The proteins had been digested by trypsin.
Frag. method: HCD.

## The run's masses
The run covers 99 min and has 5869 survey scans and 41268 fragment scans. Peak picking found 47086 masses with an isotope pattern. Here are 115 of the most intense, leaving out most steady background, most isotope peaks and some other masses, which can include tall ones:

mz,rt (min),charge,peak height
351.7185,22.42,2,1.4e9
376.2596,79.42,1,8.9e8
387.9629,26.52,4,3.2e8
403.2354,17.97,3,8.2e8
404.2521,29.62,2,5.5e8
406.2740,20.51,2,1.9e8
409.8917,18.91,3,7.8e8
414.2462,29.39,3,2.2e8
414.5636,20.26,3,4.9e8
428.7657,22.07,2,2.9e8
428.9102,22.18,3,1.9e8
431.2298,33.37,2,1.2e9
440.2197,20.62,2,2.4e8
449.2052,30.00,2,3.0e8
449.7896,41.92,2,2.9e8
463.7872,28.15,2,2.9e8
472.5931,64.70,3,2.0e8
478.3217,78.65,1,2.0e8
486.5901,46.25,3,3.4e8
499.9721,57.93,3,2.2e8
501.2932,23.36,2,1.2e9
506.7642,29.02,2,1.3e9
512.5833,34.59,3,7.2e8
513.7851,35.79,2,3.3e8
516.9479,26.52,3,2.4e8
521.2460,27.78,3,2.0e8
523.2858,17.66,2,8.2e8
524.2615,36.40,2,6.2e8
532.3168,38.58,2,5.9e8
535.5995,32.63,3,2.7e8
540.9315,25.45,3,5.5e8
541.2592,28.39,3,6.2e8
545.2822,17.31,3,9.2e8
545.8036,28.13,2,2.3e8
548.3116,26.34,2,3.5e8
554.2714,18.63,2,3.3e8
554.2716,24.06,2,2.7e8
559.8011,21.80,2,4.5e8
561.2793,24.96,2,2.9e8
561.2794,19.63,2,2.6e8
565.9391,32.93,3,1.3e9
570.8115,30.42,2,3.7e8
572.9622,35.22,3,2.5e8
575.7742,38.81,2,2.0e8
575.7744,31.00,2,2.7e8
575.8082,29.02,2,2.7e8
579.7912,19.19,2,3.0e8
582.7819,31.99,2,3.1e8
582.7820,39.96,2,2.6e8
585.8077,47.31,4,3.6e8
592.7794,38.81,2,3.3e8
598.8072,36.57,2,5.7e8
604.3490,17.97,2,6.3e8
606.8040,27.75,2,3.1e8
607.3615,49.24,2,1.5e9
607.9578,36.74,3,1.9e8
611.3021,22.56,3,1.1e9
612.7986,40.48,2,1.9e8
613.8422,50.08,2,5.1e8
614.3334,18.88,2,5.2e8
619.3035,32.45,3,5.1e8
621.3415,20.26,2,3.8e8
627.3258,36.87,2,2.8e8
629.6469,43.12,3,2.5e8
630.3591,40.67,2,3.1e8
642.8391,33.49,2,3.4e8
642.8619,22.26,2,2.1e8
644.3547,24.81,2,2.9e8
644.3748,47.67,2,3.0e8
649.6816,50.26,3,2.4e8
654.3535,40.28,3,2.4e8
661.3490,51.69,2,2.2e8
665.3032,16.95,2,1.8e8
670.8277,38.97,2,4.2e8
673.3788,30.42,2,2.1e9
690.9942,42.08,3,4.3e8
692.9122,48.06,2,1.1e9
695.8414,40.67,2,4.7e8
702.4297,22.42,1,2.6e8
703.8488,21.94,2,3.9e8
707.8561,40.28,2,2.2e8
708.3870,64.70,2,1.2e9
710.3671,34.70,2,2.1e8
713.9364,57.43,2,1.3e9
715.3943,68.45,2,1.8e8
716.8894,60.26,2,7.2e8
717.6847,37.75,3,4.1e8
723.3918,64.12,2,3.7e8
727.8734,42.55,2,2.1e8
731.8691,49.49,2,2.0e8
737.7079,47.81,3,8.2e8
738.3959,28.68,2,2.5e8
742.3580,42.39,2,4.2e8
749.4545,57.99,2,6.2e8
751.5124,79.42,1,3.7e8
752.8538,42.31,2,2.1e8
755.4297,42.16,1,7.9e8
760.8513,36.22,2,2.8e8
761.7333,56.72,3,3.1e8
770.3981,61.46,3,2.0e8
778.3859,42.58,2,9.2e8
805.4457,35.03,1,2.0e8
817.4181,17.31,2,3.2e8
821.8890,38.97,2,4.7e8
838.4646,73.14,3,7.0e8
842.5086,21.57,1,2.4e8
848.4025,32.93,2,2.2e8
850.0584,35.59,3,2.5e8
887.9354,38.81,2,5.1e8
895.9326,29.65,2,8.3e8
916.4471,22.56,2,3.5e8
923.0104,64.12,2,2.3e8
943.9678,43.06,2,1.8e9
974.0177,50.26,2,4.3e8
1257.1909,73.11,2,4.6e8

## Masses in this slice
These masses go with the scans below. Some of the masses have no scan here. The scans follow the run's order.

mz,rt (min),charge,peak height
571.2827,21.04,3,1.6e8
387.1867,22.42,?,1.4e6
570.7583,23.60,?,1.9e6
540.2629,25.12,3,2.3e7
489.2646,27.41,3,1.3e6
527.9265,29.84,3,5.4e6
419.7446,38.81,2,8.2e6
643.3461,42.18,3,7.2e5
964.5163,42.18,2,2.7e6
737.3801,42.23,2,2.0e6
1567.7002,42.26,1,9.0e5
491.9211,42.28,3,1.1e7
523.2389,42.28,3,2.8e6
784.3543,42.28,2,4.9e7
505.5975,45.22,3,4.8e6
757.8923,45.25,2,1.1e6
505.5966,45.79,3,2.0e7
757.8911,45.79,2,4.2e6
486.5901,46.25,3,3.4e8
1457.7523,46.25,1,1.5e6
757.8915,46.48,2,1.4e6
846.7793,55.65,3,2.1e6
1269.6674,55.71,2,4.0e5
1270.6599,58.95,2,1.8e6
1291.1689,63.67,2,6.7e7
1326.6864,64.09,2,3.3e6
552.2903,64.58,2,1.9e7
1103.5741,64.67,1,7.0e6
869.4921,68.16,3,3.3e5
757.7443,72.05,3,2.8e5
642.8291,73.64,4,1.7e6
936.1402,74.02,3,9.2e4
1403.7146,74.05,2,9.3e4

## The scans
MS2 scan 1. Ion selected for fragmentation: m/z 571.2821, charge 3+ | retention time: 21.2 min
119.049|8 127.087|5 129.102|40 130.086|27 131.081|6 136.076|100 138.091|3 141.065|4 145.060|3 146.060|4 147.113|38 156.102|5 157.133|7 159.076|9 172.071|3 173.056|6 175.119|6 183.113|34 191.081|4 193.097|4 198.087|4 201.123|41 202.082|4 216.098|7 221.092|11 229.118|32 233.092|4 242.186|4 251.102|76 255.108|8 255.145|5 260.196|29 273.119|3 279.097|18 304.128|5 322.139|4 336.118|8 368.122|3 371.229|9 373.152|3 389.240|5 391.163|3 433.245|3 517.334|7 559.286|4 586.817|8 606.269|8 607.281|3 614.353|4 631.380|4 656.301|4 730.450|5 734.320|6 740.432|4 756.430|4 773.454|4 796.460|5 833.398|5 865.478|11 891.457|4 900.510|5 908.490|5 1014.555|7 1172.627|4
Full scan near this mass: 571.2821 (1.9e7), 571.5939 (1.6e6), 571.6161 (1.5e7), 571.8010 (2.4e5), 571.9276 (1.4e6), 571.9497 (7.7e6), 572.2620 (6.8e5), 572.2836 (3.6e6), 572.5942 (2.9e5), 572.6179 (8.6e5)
Ion assignments: none made
Peptide matches: no peptide assigned

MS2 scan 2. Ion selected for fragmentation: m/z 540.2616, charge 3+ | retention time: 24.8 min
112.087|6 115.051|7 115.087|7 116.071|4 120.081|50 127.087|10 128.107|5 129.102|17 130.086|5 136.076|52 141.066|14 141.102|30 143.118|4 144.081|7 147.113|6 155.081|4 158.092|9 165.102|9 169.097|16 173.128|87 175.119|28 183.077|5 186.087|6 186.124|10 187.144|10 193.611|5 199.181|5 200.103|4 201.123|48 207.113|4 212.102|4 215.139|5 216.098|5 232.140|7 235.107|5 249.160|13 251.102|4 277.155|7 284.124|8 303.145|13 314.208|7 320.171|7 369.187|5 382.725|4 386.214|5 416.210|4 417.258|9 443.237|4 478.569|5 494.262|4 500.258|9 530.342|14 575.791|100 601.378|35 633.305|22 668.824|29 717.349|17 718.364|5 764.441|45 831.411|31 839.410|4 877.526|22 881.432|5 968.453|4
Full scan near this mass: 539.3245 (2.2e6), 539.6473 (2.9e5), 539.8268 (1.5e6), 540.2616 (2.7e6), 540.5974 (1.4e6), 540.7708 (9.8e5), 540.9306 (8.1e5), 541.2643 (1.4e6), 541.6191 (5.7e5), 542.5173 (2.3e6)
Ion assignments: 175.119 y1+, 232.140 y2+, 386.214 y4+, 193.611 y4++, 443.237 y5+, 500.258 y6+, 831.411 y9+, 416.210 y9++, 494.262 y10++, 575.791 y11++, 633.305 y12++, 668.824 y13++, 717.349 y14++, 478.569 y14+++, 115.051 b2+, 186.087 b3+, 369.187 y4-NH3+, 158.092 a3+, 127.087 internal GP-CO, 141.102 internal AP-CO, 155.081 internal GP, 169.097 internal AP, 207.113 internal SF-CO, 212.102 internal GGP, 235.107 internal SF, 284.124 internal PAD, 320.171 internal YR, 112.087 Imm-R-NH3, 120.081 Imm-F, 136.076 Imm-Y
Peptide matches: {"GGAPADYRPSFGGPGGR": "99%"}

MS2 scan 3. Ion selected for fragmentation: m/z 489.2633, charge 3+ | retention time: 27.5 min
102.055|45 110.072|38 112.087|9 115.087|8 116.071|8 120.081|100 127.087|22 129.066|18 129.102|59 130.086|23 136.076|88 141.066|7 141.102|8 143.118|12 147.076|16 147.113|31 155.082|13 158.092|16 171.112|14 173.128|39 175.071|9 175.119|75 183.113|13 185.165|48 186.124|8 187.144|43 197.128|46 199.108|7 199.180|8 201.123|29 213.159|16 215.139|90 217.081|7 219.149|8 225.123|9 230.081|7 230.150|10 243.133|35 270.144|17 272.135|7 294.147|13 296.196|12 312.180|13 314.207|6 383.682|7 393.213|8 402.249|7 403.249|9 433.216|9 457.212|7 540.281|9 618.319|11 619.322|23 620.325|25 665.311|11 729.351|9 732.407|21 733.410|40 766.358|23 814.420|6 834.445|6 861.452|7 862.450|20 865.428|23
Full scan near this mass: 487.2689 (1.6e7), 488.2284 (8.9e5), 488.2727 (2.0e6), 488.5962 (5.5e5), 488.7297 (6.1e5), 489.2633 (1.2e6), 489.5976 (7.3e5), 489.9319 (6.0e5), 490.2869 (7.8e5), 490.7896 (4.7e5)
Ion assignments: 175.119 y1+, 312.180 y2+, 665.311 y5+, 766.358 y6+, 383.682 y6++, 865.428 y7+, 433.216 y7++, 540.281 y9++, 175.071 b2+, 158.092 y1-NH3+, 270.144 b3-H2O+, 147.076 a2+, 102.055 Imm-E, 110.072 Imm-H, 112.087 Imm-R-NH3
Peptide matches: {"SSLVTIVTSHEHR": "99%"}

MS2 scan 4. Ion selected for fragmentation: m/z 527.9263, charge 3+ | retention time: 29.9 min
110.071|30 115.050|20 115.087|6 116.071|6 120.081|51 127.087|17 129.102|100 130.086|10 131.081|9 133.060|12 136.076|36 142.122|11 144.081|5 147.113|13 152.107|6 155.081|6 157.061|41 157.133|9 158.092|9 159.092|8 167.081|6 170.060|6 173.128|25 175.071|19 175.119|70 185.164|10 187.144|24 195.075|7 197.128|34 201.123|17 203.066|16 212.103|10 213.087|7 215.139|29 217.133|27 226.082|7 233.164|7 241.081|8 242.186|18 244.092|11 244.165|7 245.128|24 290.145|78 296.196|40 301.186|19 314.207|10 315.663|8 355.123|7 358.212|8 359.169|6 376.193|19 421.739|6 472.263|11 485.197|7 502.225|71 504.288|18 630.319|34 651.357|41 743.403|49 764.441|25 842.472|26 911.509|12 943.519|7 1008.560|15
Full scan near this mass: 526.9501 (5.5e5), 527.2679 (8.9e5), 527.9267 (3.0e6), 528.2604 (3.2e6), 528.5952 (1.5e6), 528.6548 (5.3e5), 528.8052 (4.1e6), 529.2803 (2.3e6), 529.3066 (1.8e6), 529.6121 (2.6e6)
Ion assignments: 175.119 y1+, 376.193 y3+, 504.288 y4+, 651.357 y5+, 764.441 y6+, 911.509 y7+, 1008.560 y8+, 203.066 b2+, 158.092 y1-NH3+, 359.169 y3-NH3+, 175.071 a2+, 358.212 internal PFI, 120.081 Imm-F
Peptide matches: {"SDQENPFIFKSNR": "99%"}

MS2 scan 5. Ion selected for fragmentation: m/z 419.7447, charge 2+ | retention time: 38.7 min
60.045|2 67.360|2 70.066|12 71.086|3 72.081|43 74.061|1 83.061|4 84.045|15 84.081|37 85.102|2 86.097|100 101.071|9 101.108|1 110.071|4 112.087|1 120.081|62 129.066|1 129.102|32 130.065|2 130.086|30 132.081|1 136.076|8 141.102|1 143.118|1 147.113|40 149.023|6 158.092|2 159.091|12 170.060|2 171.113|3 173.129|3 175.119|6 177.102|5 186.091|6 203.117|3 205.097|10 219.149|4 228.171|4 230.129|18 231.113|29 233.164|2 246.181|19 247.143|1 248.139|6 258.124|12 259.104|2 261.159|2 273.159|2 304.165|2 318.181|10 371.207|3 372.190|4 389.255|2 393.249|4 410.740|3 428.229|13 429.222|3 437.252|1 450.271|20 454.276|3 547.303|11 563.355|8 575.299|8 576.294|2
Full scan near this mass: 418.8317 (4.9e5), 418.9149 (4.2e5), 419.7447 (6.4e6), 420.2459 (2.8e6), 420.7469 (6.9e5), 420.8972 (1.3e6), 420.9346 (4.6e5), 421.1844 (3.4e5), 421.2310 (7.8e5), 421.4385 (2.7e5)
Ion assignments: 147.113 y1+, 246.181 y2+, 393.249 y3+, 450.271 y4+, 563.355 y5+, 129.102 y1-H2O+, 130.086 y1-NH3+, 228.171 y2-H2O+, 258.124 b2-H2O+, 371.207 b3-H2O+, 372.190 b3-NH3+, 428.229 b4-H2O+, 575.299 b5-H2O+, 101.071 a1+, 248.139 a2+, 410.740 prec-H2O++, 143.118 internal LG-CO, 171.113 internal LG, 177.102 internal GF-CO, 205.097 internal GF, 219.149 internal FV-CO, 233.164 internal FL-CO, 247.143 internal FV, 261.159 internal FL, 304.165 internal GFV, 318.181 internal FLG, 72.081 Imm-V, 84.045 Imm-Q-NH3, 84.081 Imm-K-NH3, 86.097 Imm-L/I, 101.108 Imm-K, 120.081 Imm-F
Peptide matches: {"QFLGFVK": "99%"}

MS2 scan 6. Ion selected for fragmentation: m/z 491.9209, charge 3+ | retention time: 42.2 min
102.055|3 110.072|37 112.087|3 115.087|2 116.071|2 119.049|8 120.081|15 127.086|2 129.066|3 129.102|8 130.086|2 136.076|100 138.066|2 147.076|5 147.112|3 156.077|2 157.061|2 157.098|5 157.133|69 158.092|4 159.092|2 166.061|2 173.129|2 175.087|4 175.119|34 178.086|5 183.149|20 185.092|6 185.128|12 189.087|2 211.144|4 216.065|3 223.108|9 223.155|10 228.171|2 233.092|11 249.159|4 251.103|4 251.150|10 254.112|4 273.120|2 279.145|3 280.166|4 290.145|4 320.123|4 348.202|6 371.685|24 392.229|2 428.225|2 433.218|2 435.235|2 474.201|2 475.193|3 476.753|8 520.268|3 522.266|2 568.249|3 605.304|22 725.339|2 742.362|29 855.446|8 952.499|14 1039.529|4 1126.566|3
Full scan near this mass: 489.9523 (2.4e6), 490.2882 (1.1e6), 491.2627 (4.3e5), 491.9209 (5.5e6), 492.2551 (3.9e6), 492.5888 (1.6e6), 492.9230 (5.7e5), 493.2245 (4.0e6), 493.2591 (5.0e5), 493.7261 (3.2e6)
Ion assignments: 175.119 y1+, 290.145 y2+, 605.304 y4+, 742.362 y5+, 371.685 y5++, 855.446 y6+, 428.225 y6++, 952.499 y7+, 476.753 y7++, 1039.529 y8+, 520.268 y8++, 1126.566 y9+, 185.128 b2+, 158.092 y1-NH3+, 273.120 y2-NH3+, 475.193 y3-NH3+, 725.339 y5-NH3+, 157.133 a2+, 157.098 internal SP-CO, 183.149 internal PI-CO, 185.092 internal SP, 211.144 internal PI, 223.108 internal YS-CO, 223.155 internal IH-CO, 233.092 internal YS-H2O, 251.103 internal YS, 251.150 internal IH, 348.202 internal PIH, 435.235 internal SPIH, 568.249 internal HIW[Oxidation]D, 110.072 Imm-H, 112.087 Imm-R-NH3, 136.076 Imm-Y, 159.092 Imm-W
Peptide matches: {"ALYSSPIHIW[Oxidation]DR": "75%"}

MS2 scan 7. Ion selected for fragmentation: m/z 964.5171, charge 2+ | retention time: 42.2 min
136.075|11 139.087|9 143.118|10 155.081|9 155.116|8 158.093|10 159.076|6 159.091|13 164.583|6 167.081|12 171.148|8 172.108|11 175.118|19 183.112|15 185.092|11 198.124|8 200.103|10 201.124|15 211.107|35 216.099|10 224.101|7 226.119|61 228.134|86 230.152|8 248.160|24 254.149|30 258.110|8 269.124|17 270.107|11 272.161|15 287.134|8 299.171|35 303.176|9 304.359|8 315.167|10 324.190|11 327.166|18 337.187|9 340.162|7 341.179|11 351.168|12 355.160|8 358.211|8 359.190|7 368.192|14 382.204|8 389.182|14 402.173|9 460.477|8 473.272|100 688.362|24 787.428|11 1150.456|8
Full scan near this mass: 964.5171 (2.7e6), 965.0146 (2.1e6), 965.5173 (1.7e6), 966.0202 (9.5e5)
Ion assignments: 248.160 y2+, 473.272 y4+, 688.362 y7+, 787.428 y8+, 228.134 b2+, 299.171 b3+, 230.152 y2-H2O+, 358.211 y3-H2O+, 359.190 y3-NH3+, 211.107 b2-NH3+, 368.192 b4-H2O+, 159.076 internal AS, 172.108 internal QA-CO, 183.112 internal SI-H2O, 198.124 internal PQ-CO, 200.103 internal QA, 201.124 internal SI, 216.099 internal NT, 226.119 internal PQ, 254.149 internal ASI-H2O, 269.124 internal QAS-H2O, 272.161 internal ASI, 287.134 internal QAS, 315.167 internal VSGA, 327.166 internal PQT, 159.091 Imm-W
Peptide matches: {"VQASIAANTWVVSGAPQTK": "90%"}

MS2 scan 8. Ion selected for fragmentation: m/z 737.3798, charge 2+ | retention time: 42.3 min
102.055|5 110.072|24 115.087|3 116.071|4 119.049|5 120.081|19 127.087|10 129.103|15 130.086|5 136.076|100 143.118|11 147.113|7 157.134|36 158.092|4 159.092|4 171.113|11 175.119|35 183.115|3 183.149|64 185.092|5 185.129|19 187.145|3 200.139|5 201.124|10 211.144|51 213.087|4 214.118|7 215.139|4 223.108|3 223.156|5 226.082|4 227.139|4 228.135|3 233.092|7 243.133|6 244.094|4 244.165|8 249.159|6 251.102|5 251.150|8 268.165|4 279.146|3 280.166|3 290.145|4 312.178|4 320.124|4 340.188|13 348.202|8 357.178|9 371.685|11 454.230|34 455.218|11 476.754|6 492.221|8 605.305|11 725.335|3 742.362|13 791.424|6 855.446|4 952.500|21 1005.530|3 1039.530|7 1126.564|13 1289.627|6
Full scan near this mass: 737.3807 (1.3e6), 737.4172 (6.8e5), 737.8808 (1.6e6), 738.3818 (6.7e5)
Ion assignments: 175.119 y1+, 290.145 y2+, 492.221 y3+, 605.305 y4+, 742.362 y5+, 855.446 y6+, 952.500 y7+, 476.754 y7++, 1039.530 y8+, 1126.564 y9+, 1289.627 y10+, 185.129 b2+, 158.092 y1-NH3+, 725.335 y5-NH3+, 157.134 a2+, 183.149 internal PI-CO, 185.092 internal SP, 211.144 internal PI, 223.108 internal YS-CO, 223.156 internal IH-CO, 233.092 internal YS-H2O, 251.102 internal YS, 251.150 internal IH, 348.202 internal PIH, 110.072 Imm-H, 136.076 Imm-Y, 159.092 Imm-W
Peptide matches: {"ALYSSPIHIW[Oxidation]DR": "90%"}

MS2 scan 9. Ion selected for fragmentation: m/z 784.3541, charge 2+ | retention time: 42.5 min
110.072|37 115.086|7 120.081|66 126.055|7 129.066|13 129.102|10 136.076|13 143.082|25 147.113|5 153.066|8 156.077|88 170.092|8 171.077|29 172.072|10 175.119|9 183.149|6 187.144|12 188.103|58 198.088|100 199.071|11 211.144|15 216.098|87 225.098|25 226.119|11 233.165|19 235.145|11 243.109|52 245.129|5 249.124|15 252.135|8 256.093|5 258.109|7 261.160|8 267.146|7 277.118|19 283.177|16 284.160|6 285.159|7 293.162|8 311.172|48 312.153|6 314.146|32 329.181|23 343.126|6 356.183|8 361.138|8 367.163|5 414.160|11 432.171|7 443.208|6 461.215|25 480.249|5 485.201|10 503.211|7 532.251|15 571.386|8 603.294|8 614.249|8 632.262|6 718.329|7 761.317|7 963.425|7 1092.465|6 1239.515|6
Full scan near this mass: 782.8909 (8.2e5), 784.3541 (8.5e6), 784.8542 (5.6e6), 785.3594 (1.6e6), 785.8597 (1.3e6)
Ion assignments: 156.077 y1+, 243.109 y2+, 314.146 y3+, 461.215 y4+, 532.251 y5+, 603.294 y6+, 718.329 y7+, 963.425 y10+, 1092.465 y11+, 1239.515 y12+, 216.098 b2+, 329.181 b3+, 225.098 y2-H2O+, 443.208 y4-H2O+, 198.088 b2-H2O+, 199.071 b2-NH3+, 311.172 b3-H2O+, 312.153 b3-NH3+, 188.103 a2+, 115.086 internal AA-CO, 143.082 internal AA, 233.165 internal IF-CO, 249.124 internal FE-CO, 258.109 internal DAA, 261.160 internal IF, 277.118 internal FE, 361.138 internal SGTD, 110.072 Imm-H, 120.081 Imm-F
Peptide matches: {"NTIFESGTDAAFASH": "99%"}

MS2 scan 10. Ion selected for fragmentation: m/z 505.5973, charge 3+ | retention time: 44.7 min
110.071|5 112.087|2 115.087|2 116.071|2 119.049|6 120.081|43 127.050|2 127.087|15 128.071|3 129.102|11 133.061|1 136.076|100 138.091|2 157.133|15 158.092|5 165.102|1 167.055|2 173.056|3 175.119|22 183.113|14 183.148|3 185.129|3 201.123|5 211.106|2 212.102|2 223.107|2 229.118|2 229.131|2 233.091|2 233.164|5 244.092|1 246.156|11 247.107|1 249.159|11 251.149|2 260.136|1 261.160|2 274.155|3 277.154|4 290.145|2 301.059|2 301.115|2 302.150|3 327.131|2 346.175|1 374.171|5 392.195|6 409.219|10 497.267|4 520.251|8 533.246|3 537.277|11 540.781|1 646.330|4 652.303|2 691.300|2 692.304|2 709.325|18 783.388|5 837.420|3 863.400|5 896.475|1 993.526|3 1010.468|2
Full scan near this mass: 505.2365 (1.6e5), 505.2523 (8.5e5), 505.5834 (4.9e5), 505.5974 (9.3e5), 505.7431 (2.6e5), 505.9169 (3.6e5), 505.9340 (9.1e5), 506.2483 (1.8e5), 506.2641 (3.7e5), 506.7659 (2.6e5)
Relative to scan 8, this peptide measures about 41.03 Da heavier. Recurring here: that scan's b2+ and y1+. Shifted by that mass: that scan's y3+ to 533.246, y4+ to 646.330, y5+ to 783.388, y6+ to 896.475, y7+ to 993.526.
Ion assignments: 175.119 y1+, 533.246 y3+, 646.330 y4+, 783.388 y5+, 392.195 y5++, 896.475 y6+, 993.526 y7+, 497.267 y7++, 540.781 y8++, 185.129 b2+, 158.092 y1-NH3+, 157.133 a2+, 249.159 internal LY-CO, 251.149 internal IH, 277.154 internal LY, 110.071 Imm-H, 112.087 Imm-R-NH3, 136.076 Imm-Y
Peptide matches: {"ALYSSPIHIWD[Carbamidomethyl]R": "50%", "ALYSSPIH[Carbamidomethyl]IWDR": "5%"}
Same sequence; the site is what is uncertain.

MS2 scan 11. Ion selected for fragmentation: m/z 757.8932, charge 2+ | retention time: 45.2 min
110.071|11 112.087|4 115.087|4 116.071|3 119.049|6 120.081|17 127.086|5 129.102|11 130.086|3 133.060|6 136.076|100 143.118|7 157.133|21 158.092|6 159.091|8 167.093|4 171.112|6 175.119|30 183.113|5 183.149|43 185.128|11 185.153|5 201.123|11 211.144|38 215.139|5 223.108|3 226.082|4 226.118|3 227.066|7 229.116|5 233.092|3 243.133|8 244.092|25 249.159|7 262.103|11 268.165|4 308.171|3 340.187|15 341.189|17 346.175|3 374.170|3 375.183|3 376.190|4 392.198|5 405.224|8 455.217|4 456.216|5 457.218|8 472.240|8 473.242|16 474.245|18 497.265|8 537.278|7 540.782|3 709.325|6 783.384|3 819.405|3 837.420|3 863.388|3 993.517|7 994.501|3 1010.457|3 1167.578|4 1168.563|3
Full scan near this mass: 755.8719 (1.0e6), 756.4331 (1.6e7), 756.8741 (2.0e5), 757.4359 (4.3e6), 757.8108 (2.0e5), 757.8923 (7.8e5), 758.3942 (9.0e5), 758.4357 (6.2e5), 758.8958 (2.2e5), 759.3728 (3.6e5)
Ion assignments: 175.119 y1+, 783.384 y5+, 993.517 y7+, 497.265 y7++, 540.782 y8++, 1167.578 y9+, 185.128 b2+, 158.092 y1-NH3+, 157.133 a2+, 405.224 internal PIH[Carbamidomethyl], 110.071 Imm-H, 112.087 Imm-R-NH3, 136.076 Imm-Y, 159.091 Imm-W
Peptide matches: {"ALYSSPIH[Carbamidomethyl]IWDR": "45%", "ALYSSPIHIWD[Carbamidomethyl]R": "10%"}
Same sequence; the site is what is uncertain.

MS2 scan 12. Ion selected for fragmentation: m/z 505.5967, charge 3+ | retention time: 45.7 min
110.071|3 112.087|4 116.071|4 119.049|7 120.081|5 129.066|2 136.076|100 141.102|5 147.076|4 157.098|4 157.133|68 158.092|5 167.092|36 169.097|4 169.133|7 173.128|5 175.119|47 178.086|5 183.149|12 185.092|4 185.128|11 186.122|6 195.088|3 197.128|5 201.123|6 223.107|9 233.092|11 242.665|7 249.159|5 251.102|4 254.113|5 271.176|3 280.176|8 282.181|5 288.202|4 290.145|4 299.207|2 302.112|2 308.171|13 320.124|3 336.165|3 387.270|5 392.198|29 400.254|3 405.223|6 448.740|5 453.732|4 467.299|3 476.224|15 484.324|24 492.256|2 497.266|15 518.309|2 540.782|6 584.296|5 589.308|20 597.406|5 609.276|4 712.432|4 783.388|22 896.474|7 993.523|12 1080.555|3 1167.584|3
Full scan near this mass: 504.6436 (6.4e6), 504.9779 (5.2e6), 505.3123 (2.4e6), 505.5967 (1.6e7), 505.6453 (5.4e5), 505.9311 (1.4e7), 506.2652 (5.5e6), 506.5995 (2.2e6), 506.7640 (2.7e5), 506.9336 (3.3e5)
Against scan 8, the neutral mass is about 41.02 Da heavier. The peaks in common include that scan's b2+, y1+ and y2+. Moved by the same mass, divided by the ion's charge: that scan's y5+ to 783.388, y6+ to 896.474, y7+ to 993.523, y7++ to 497.266, y8+ to 1080.555.
Ion assignments: 175.119 y1+, 290.145 y2+, 476.224 y3+, 589.308 y4+, 783.388 y5+, 392.198 y5++, 896.474 y6+, 448.740 y6++, 993.523 y7+, 497.266 y7++, 1080.555 y8+, 540.782 y8++, 1167.584 y9+, 584.296 y9++, 185.128 b2+, 158.092 y1-NH3+, 157.133 a2+, 157.098 internal SP-CO, 185.092 internal SP, 223.107 internal YS-CO, 233.092 internal YS-H2O, 251.102 internal YS, 280.176 internal IH[Carbamidomethyl]-CO, 302.112 internal WD, 308.171 internal IH[Carbamidomethyl], 405.223 internal PIH[Carbamidomethyl], 492.256 internal SPIH[Carbamidomethyl], 518.309 internal PIH[Carbamidomethyl]I, 609.276 internal H[Carbamidomethyl]IWD, 110.071 Imm-H, 112.087 Imm-R-NH3, 136.076 Imm-Y
Peptide matches: {"ALYSSPIH[Carbamidomethyl]IWDR": "90%"}

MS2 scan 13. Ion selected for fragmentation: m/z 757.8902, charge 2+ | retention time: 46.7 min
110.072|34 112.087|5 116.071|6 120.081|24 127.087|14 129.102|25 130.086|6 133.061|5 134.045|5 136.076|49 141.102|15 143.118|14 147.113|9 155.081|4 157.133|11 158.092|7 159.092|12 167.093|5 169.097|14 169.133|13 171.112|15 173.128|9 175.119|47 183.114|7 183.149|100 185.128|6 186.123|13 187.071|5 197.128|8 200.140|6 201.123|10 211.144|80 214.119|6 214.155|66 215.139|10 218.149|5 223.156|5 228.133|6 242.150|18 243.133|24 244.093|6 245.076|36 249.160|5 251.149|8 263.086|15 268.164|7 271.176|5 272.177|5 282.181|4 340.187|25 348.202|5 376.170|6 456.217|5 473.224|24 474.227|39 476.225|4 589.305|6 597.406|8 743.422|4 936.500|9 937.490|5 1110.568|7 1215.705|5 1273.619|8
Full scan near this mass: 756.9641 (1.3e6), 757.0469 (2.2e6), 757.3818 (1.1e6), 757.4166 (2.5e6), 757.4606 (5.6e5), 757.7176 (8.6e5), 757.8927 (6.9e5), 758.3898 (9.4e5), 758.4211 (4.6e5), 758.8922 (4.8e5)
Same neutral mass as scan 12, in a different charge state. A modification may sit on another residue here, which would move the fragments between the two sites. Recurring here: scan 12's y1+, y3+ and y4+.
Ion assignments: 175.119 y1+, 476.225 y3+, 589.305 y4+, 936.500 y7+, 1110.568 y9+, 1273.619 y10+, 242.150 b2+, 158.092 y1-NH3+, 214.155 a2+, 348.202 internal PIH, 110.072 Imm-H, 112.087 Imm-R-NH3, 136.076 Imm-Y, 159.092 Imm-W
Peptide matches: {"[Carbamidomethyl]-ALYSSPIHIWDR": "55%"}

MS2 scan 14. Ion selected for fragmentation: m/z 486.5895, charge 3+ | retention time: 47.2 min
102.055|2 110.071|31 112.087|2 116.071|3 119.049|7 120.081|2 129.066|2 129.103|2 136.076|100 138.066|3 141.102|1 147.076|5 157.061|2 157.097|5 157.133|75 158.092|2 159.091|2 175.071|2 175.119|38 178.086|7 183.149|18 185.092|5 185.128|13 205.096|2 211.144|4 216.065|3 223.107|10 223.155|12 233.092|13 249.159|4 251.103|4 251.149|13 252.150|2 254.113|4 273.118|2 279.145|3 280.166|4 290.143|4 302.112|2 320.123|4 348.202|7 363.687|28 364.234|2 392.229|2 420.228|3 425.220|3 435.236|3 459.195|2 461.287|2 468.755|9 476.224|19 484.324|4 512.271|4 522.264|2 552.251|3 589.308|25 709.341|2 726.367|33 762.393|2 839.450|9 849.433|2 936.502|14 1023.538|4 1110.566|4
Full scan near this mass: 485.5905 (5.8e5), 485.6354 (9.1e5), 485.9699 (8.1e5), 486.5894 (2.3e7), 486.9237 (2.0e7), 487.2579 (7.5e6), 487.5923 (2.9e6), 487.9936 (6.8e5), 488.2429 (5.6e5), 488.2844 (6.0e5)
Relative to scan 12, the neutral mass is about 57.02 Da lighter. Recurring here: scan 12's b2+, y1+, y2+, y3+ and y4+. Moved by the same mass, divided by the ion's charge: scan 12's y5+ to 726.367, y5++ to 363.687, y6+ to 839.450, y6++ to 420.228, y7+ to 936.502.
Ion assignments: 175.119 y1+, 290.143 y2+, 476.224 y3+, 589.308 y4+, 726.367 y5+, 363.687 y5++, 839.450 y6+, 420.228 y6++, 936.502 y7+, 468.755 y7++, 1023.538 y8+, 512.271 y8++, 1110.566 y9+, 185.128 b2+, 158.092 y1-NH3+, 273.118 y2-NH3+, 459.195 y3-NH3+, 709.341 y5-NH3+, 157.133 a2+, 147.076 internal SS-CO, 157.061 internal SS-H2O, 157.097 internal SP-CO, 175.071 internal SS, 183.149 internal PI-CO, 185.092 internal SP, 211.144 internal PI, 223.107 internal YS-CO, 223.155 internal IH-CO, 233.092 internal YS-H2O, 251.103 internal YS, 251.149 internal IH, 302.112 internal WD, 348.202 internal PIH, 364.234 internal IHI, 435.236 internal SPIH, 461.287 internal PIHI, 552.251 internal HIWD, 762.393 internal PIHIWD, 110.071 Imm-H, 112.087 Imm-R-NH3, 136.076 Imm-Y, 159.091 Imm-W
Peptide matches: {"ALYSSPIHIWDR": "99%"}

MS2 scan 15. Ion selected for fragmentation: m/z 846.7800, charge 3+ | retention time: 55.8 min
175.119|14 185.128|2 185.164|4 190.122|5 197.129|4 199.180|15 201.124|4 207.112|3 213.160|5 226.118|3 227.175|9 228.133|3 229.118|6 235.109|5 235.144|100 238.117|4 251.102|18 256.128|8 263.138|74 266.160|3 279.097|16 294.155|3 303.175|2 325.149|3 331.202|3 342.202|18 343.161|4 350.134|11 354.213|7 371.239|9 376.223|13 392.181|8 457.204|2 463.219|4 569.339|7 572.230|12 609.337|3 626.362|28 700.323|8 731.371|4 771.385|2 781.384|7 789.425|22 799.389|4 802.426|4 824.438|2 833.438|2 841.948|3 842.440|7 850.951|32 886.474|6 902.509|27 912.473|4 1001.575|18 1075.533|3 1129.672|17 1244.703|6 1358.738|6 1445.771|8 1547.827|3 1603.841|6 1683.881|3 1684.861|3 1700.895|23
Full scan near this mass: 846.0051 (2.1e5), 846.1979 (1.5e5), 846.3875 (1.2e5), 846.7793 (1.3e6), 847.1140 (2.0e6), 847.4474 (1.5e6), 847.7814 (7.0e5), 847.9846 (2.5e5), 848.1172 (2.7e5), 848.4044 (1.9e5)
Ion assignments: 175.119 y1+, 371.239 y3+, 569.339 y5+, 626.362 y6+, 789.425 y7+, 902.509 y8+, 1001.575 y9+, 1129.672 y10+, 1244.703 y11+, 1358.738 y12+, 1445.771 y13+, 1603.841 y15+, 802.426 y15++, 1700.895 y16+, 850.951 y16++, 886.474 y17++, 263.138 b2+, 376.223 b3+, 354.213 y3-NH3+, 228.133 y4-NH3++, 609.337 y6-NH3+, 1683.881 y16-NH3+, 841.948 y16-H2O++, 842.440 y16-NH3++, 235.144 a2+, 185.164 internal VL-CO, 197.129 internal PV, 199.180 internal LL-CO, 201.124 internal LD-CO, 207.112 internal YA-CO, 213.160 internal VL, 226.118 internal APG, 227.175 internal LL, 229.118 internal LD, 235.109 internal YA, 238.117 internal PGT-H2O, 251.102 internal DY-CO, 256.128 internal PGT, 279.097 internal DY, 342.202 internal LLD, 343.161 internal PGTS, 350.134 internal DYA, 392.181 internal LDY, 457.204 internal PGTSN, 463.219 internal LDYA, 572.230 internal PGTSND
Peptide matches: {"YVLLDYAPGTSNDKVLYGPTPVR": "99%"}

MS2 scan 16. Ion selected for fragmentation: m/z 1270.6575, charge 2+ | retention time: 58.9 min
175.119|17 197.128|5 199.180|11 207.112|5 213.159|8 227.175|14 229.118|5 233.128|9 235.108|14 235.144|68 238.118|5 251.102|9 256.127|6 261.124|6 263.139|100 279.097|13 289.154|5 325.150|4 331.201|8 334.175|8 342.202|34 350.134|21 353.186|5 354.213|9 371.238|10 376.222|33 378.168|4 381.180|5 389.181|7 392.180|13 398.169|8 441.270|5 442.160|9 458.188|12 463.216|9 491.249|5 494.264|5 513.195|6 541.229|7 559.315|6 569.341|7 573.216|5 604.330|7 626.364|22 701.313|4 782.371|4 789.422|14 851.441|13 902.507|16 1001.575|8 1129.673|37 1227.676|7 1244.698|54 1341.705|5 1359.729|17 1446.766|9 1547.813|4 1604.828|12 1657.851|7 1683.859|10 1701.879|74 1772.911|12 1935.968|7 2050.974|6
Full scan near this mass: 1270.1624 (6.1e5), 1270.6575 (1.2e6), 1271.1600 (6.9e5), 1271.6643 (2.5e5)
Ion assignments: 175.119 y1+, 371.238 y3+, 569.341 y5+, 626.364 y6+, 789.422 y7+, 902.507 y8+, 1001.575 y9+, 1129.673 y10+, 1244.698 y11+, 1359.729 y12+, 1446.766 y13+, 1547.813 y14+, 1604.828 y15+, 1701.879 y16+, 851.441 y16++, 1772.911 y17+, 1935.968 y18+, 263.139 b2+, 376.222 b3+, 604.330 b5+, 354.213 y3-NH3+, 1227.676 y11-NH3+, 1341.705 y12-H2O+, 1683.859 y16-H2O+, 235.144 a2+, 197.128 internal PV, 199.180 internal LL-CO, 207.112 internal YA-CO, 213.159 internal VL, 227.175 internal LL, 229.118 internal LD, 235.108 internal YA, 238.118 internal PGT-H2O, 251.102 internal DY-CO, 256.127 internal PGT, 279.097 internal DY, 334.175 internal LYG, 342.202 internal LLD, 350.134 internal DYA, 389.181 internal YAPG, 392.180 internal LDY, 441.270 internal VLLD, 458.188 internal PGTSN[Deamidated], 463.216 internal LDYA, 573.216 internal PGTSN[Deamidated]D
Peptide matches: {"YVLLDYAPGTSN[Deamidated]DKVLYGPTPVR picked at isotope +1": "90%"}

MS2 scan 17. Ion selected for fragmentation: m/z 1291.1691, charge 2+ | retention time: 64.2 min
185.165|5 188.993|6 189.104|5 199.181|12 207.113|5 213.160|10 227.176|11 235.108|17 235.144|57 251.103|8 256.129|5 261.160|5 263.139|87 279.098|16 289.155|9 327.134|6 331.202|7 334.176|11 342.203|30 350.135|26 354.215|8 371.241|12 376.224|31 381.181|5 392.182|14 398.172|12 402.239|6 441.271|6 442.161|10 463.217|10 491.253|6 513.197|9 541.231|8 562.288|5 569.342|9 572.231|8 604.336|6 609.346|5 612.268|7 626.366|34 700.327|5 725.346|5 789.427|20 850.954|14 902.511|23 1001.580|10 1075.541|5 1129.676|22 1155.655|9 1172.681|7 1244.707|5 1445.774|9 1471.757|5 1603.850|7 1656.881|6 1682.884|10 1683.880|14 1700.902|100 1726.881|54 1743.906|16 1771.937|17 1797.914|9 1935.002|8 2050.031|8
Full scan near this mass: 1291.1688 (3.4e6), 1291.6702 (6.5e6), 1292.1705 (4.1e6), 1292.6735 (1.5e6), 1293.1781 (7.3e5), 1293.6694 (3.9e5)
Ion assignments: none made
Peptide matches: unassigned

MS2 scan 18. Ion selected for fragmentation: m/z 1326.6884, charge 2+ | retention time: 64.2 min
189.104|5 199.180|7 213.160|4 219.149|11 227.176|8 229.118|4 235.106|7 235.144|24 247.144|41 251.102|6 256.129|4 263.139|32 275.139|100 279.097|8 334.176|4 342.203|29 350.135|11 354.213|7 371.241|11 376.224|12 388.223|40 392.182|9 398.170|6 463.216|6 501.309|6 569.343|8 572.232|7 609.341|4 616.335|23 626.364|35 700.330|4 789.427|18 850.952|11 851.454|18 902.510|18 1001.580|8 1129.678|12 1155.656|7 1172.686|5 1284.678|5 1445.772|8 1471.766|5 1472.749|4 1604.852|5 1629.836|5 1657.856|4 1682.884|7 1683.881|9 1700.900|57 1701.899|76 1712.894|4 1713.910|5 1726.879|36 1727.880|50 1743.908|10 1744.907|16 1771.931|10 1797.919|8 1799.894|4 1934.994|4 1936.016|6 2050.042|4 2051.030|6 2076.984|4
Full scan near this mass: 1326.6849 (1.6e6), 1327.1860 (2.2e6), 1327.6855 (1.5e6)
Ion assignments: none made
Peptide matches: unassigned

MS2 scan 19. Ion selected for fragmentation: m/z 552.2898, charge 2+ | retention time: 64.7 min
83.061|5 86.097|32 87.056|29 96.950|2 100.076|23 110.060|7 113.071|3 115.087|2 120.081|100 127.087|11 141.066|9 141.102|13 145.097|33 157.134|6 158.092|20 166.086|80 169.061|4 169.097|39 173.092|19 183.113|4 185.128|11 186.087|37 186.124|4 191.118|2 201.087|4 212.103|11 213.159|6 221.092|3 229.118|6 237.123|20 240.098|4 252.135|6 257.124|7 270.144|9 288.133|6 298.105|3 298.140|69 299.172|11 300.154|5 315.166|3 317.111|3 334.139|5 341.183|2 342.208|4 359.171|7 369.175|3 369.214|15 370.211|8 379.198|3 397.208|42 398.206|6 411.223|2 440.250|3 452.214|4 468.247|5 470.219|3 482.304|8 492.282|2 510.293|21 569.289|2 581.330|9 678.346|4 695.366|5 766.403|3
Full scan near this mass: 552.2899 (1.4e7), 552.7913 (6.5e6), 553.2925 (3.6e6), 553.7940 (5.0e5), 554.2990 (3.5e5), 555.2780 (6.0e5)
Ion assignments: 166.086 y1+, 237.123 y2+, 173.092 b2+, 270.144 b3+, 341.183 b4+, 569.289 b6+, 334.139 y3-NH3+, 252.135 b3-H2O+, 452.214 b5-H2O+, 145.097 a2+, 257.124 internal ANA, 298.140 internal PAE, 299.172 internal LAN, 300.154 internal AEV, 370.211 internal LANA, 397.208 internal PAEV, 510.293 internal PAEVL, 581.330 internal PAEVLA, 86.097 Imm-L/I, 87.056 Imm-N, 120.081 Imm-F
Peptide matches: {"ATPAEVLANAF": "99%"}

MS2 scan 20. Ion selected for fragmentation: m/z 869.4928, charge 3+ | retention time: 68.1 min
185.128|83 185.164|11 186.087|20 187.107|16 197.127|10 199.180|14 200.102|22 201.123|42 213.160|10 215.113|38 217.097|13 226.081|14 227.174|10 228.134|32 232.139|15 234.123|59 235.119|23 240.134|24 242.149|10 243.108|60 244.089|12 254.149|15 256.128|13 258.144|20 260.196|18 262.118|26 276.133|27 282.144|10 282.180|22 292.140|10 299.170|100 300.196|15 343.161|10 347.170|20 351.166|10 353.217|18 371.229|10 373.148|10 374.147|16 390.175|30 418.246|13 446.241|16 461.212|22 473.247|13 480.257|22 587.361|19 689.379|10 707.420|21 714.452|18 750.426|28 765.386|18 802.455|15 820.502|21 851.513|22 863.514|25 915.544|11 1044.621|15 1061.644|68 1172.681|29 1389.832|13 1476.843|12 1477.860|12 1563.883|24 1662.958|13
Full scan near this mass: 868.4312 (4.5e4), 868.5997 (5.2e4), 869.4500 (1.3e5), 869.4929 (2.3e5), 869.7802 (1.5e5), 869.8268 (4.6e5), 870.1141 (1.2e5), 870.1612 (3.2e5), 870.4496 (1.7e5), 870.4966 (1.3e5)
Ion assignments: 260.196 y2+, 714.452 y6+, 851.513 y7+, 1061.644 y9+, 1389.832 y12+, 1476.843 y13+, 1563.883 y14+, 1662.958 y15+, 185.128 b2+, 299.170 b3+, 446.241 b4+, 1044.621 y9-NH3+, 1172.681 y10-NH3+, 282.144 b3-NH3+, 418.246 a4+, 240.134 internal AVS-H2O, 258.144 internal AVS, 347.170 internal FQA, 371.229 internal AVSI, 390.175 internal NFQ, 461.212 internal NFQA
Peptide matches: {"AINFQAVSIVSSSIQPLHNLNLLK": "90%"}

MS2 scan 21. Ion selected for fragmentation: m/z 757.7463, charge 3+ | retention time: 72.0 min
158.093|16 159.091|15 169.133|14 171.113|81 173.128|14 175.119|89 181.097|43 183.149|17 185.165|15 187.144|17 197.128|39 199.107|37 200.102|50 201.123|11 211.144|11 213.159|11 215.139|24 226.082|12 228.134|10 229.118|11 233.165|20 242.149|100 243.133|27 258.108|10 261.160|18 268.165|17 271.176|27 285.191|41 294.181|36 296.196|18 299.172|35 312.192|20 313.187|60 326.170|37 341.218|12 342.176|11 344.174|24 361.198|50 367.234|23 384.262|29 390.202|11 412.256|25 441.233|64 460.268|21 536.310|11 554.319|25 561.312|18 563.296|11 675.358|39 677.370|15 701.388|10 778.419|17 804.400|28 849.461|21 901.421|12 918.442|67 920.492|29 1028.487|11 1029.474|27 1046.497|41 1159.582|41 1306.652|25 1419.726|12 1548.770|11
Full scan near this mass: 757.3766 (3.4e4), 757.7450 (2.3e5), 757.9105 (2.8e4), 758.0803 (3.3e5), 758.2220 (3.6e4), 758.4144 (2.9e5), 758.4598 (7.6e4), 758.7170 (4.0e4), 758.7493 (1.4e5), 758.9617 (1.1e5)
Ion assignments: 175.119 y1+, 361.198 y2+, 460.268 y3+, 561.312 y4+, 675.358 y5+, 804.400 y6+, 918.442 y7+, 1046.497 y8+, 1159.582 y9+, 1306.652 y10+, 1419.726 y11+, 1548.770 y12+, 171.113 b2+, 242.149 b3+, 313.187 b4+, 412.256 b5+, 158.093 y1-NH3+, 344.174 y2-NH3+, 901.421 y7-NH3+, 1028.487 y8-H2O+, 1029.474 y8-NH3+, 285.191 a4+, 384.262 a5+, 169.133 internal VP-CO, 173.128 internal TV-CO, 181.097 internal PT-H2O, 187.144 internal TI-CO, 197.128 internal VP, 199.107 internal PT, 200.102 internal GAA, 201.123 internal TV, 215.139 internal TI, 233.165 internal LF-CO, 243.133 internal IE, 261.160 internal LF, 268.165 internal AVP, 294.181 internal PTI-H2O, 299.172 internal GAAV, 312.192 internal PTI, 390.202 internal ELF, 441.233 internal PTIE, 554.319 internal PTIEL, 701.388 internal PTIELF, 159.091 Imm-W
Peptide matches: {"LGAAVPTIELFLQNENTVWR": "99%"}

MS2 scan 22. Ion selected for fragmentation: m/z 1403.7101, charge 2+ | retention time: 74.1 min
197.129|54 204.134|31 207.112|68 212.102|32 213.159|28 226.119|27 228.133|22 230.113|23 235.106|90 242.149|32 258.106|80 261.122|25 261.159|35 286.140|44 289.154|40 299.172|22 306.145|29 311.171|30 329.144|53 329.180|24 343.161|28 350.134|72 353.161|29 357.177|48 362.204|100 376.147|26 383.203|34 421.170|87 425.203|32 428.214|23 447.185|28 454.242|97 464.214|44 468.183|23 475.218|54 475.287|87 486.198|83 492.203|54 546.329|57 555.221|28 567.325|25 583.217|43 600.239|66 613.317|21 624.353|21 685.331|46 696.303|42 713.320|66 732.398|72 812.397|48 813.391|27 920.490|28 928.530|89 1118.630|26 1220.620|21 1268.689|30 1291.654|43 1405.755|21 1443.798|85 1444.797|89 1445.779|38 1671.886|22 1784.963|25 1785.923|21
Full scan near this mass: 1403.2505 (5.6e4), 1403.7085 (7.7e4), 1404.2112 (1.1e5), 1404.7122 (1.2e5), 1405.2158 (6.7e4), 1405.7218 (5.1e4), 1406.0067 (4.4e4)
Ion assignments: 204.134 y2+, 362.204 y4+, 475.287 y5+, 546.329 y6+, 732.398 y7+, 928.530 y9+, 1220.620 y11+, 1291.654 y12+, 235.106 b2+, 306.145 b3+, 421.170 b4+, 492.203 b5+, 207.112 a2+, 464.214 a5+, 242.149 internal AIG, 258.106 internal ADA, 286.140 internal DAV, 329.180 internal IGTG, 343.161 internal DNI, 350.134 internal YAD, 357.177 internal ADAV, 454.242 internal PVWA, 486.198 internal PSWD, 567.325 internal PVWAI, 600.239 internal PSWDN, 624.353 internal PVWAIG, 713.320 internal PSWDNI
Peptide matches: {"AYADAVPSWDNIVIAYEPVWAIGTGK": "90%"}

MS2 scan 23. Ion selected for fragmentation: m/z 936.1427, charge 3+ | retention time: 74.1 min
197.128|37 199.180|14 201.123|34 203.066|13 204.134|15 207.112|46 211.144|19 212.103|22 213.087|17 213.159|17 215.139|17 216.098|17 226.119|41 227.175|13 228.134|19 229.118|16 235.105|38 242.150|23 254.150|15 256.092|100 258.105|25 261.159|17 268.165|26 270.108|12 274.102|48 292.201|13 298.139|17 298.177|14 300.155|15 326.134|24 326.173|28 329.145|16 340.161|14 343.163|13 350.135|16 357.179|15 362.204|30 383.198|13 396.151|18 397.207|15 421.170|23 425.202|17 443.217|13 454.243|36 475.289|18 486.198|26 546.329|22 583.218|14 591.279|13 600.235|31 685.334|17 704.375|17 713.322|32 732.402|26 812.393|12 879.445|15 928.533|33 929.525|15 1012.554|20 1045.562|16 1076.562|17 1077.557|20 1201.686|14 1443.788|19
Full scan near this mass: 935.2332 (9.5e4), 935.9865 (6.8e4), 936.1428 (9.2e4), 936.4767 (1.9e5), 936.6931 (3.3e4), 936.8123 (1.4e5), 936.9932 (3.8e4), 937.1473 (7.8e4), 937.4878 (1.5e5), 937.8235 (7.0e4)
Same neutral mass as scan 22, at another charge and at about the same time. Recurring here: that scan's b2+, b4+, y2+, y4+, y5+, y6+, y7+ and y9+.
Ion assignments: 204.134 y2+, 362.204 y4+, 475.289 y5+, 546.329 y6+, 732.402 y7+, 928.533 y9+, 235.105 b2+, 421.170 b4+, 591.279 b6+, 207.112 a2+
Peptide matches: {"AYADAVPSWDNIVIAYEPVWAIGTGK": "90%"}

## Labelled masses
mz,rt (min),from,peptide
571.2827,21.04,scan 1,unknown
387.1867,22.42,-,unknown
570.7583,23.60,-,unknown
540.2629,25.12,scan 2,GGAPADYRPSFGGPGGR
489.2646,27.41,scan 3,SSLVTIVTSHEHR
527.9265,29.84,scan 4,SDQENPFIFKSNR
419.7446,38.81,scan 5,QFLGFVK
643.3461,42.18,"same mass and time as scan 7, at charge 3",VQASIAANTWVVSGAPQTK
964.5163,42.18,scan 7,VQASIAANTWVVSGAPQTK
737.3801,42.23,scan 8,ALYSSPIHIW[Oxidation]DR
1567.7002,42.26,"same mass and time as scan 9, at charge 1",NTIFESGTDAAFASH
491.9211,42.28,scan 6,ALYSSPIHIW[Oxidation]DR (uncertain)
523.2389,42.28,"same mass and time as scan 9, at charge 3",NTIFESGTDAAFASH
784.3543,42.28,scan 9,NTIFESGTDAAFASH
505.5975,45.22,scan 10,ALYSSPIHIWD[Carbamidomethyl]R (uncertain)
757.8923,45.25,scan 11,ALYSSPIH[Carbamidomethyl]IWDR (only a guess)
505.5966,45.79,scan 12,ALYSSPIH[Carbamidomethyl]IWDR
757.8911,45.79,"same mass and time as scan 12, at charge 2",ALYSSPIH[Carbamidomethyl]IWDR
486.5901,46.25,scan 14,ALYSSPIHIWDR
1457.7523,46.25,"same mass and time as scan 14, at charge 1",ALYSSPIHIWDR
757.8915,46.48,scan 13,[Carbamidomethyl]-ALYSSPIHIWDR (uncertain)
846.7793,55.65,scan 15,YVLLDYAPGTSNDKVLYGPTPVR
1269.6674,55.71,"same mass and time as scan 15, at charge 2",YVLLDYAPGTSNDKVLYGPTPVR
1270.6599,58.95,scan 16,YVLLDYAPGTSN[Deamidated]DKVLYGPTPVR picked at isotope +1
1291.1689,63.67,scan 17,unknown
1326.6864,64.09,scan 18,unknown
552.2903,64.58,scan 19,ATPAEVLANAF
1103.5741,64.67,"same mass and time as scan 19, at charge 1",ATPAEVLANAF
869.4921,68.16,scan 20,AINFQAVSIVSSSIQPLHNLNLLK
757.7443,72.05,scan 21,LGAAVPTIELFLQNENTVWR
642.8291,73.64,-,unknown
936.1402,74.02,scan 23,AYADAVPSWDNIVIAYEPVWAIGTGK
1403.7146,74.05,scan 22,AYADAVPSWDNIVIAYEPVWAIGTGK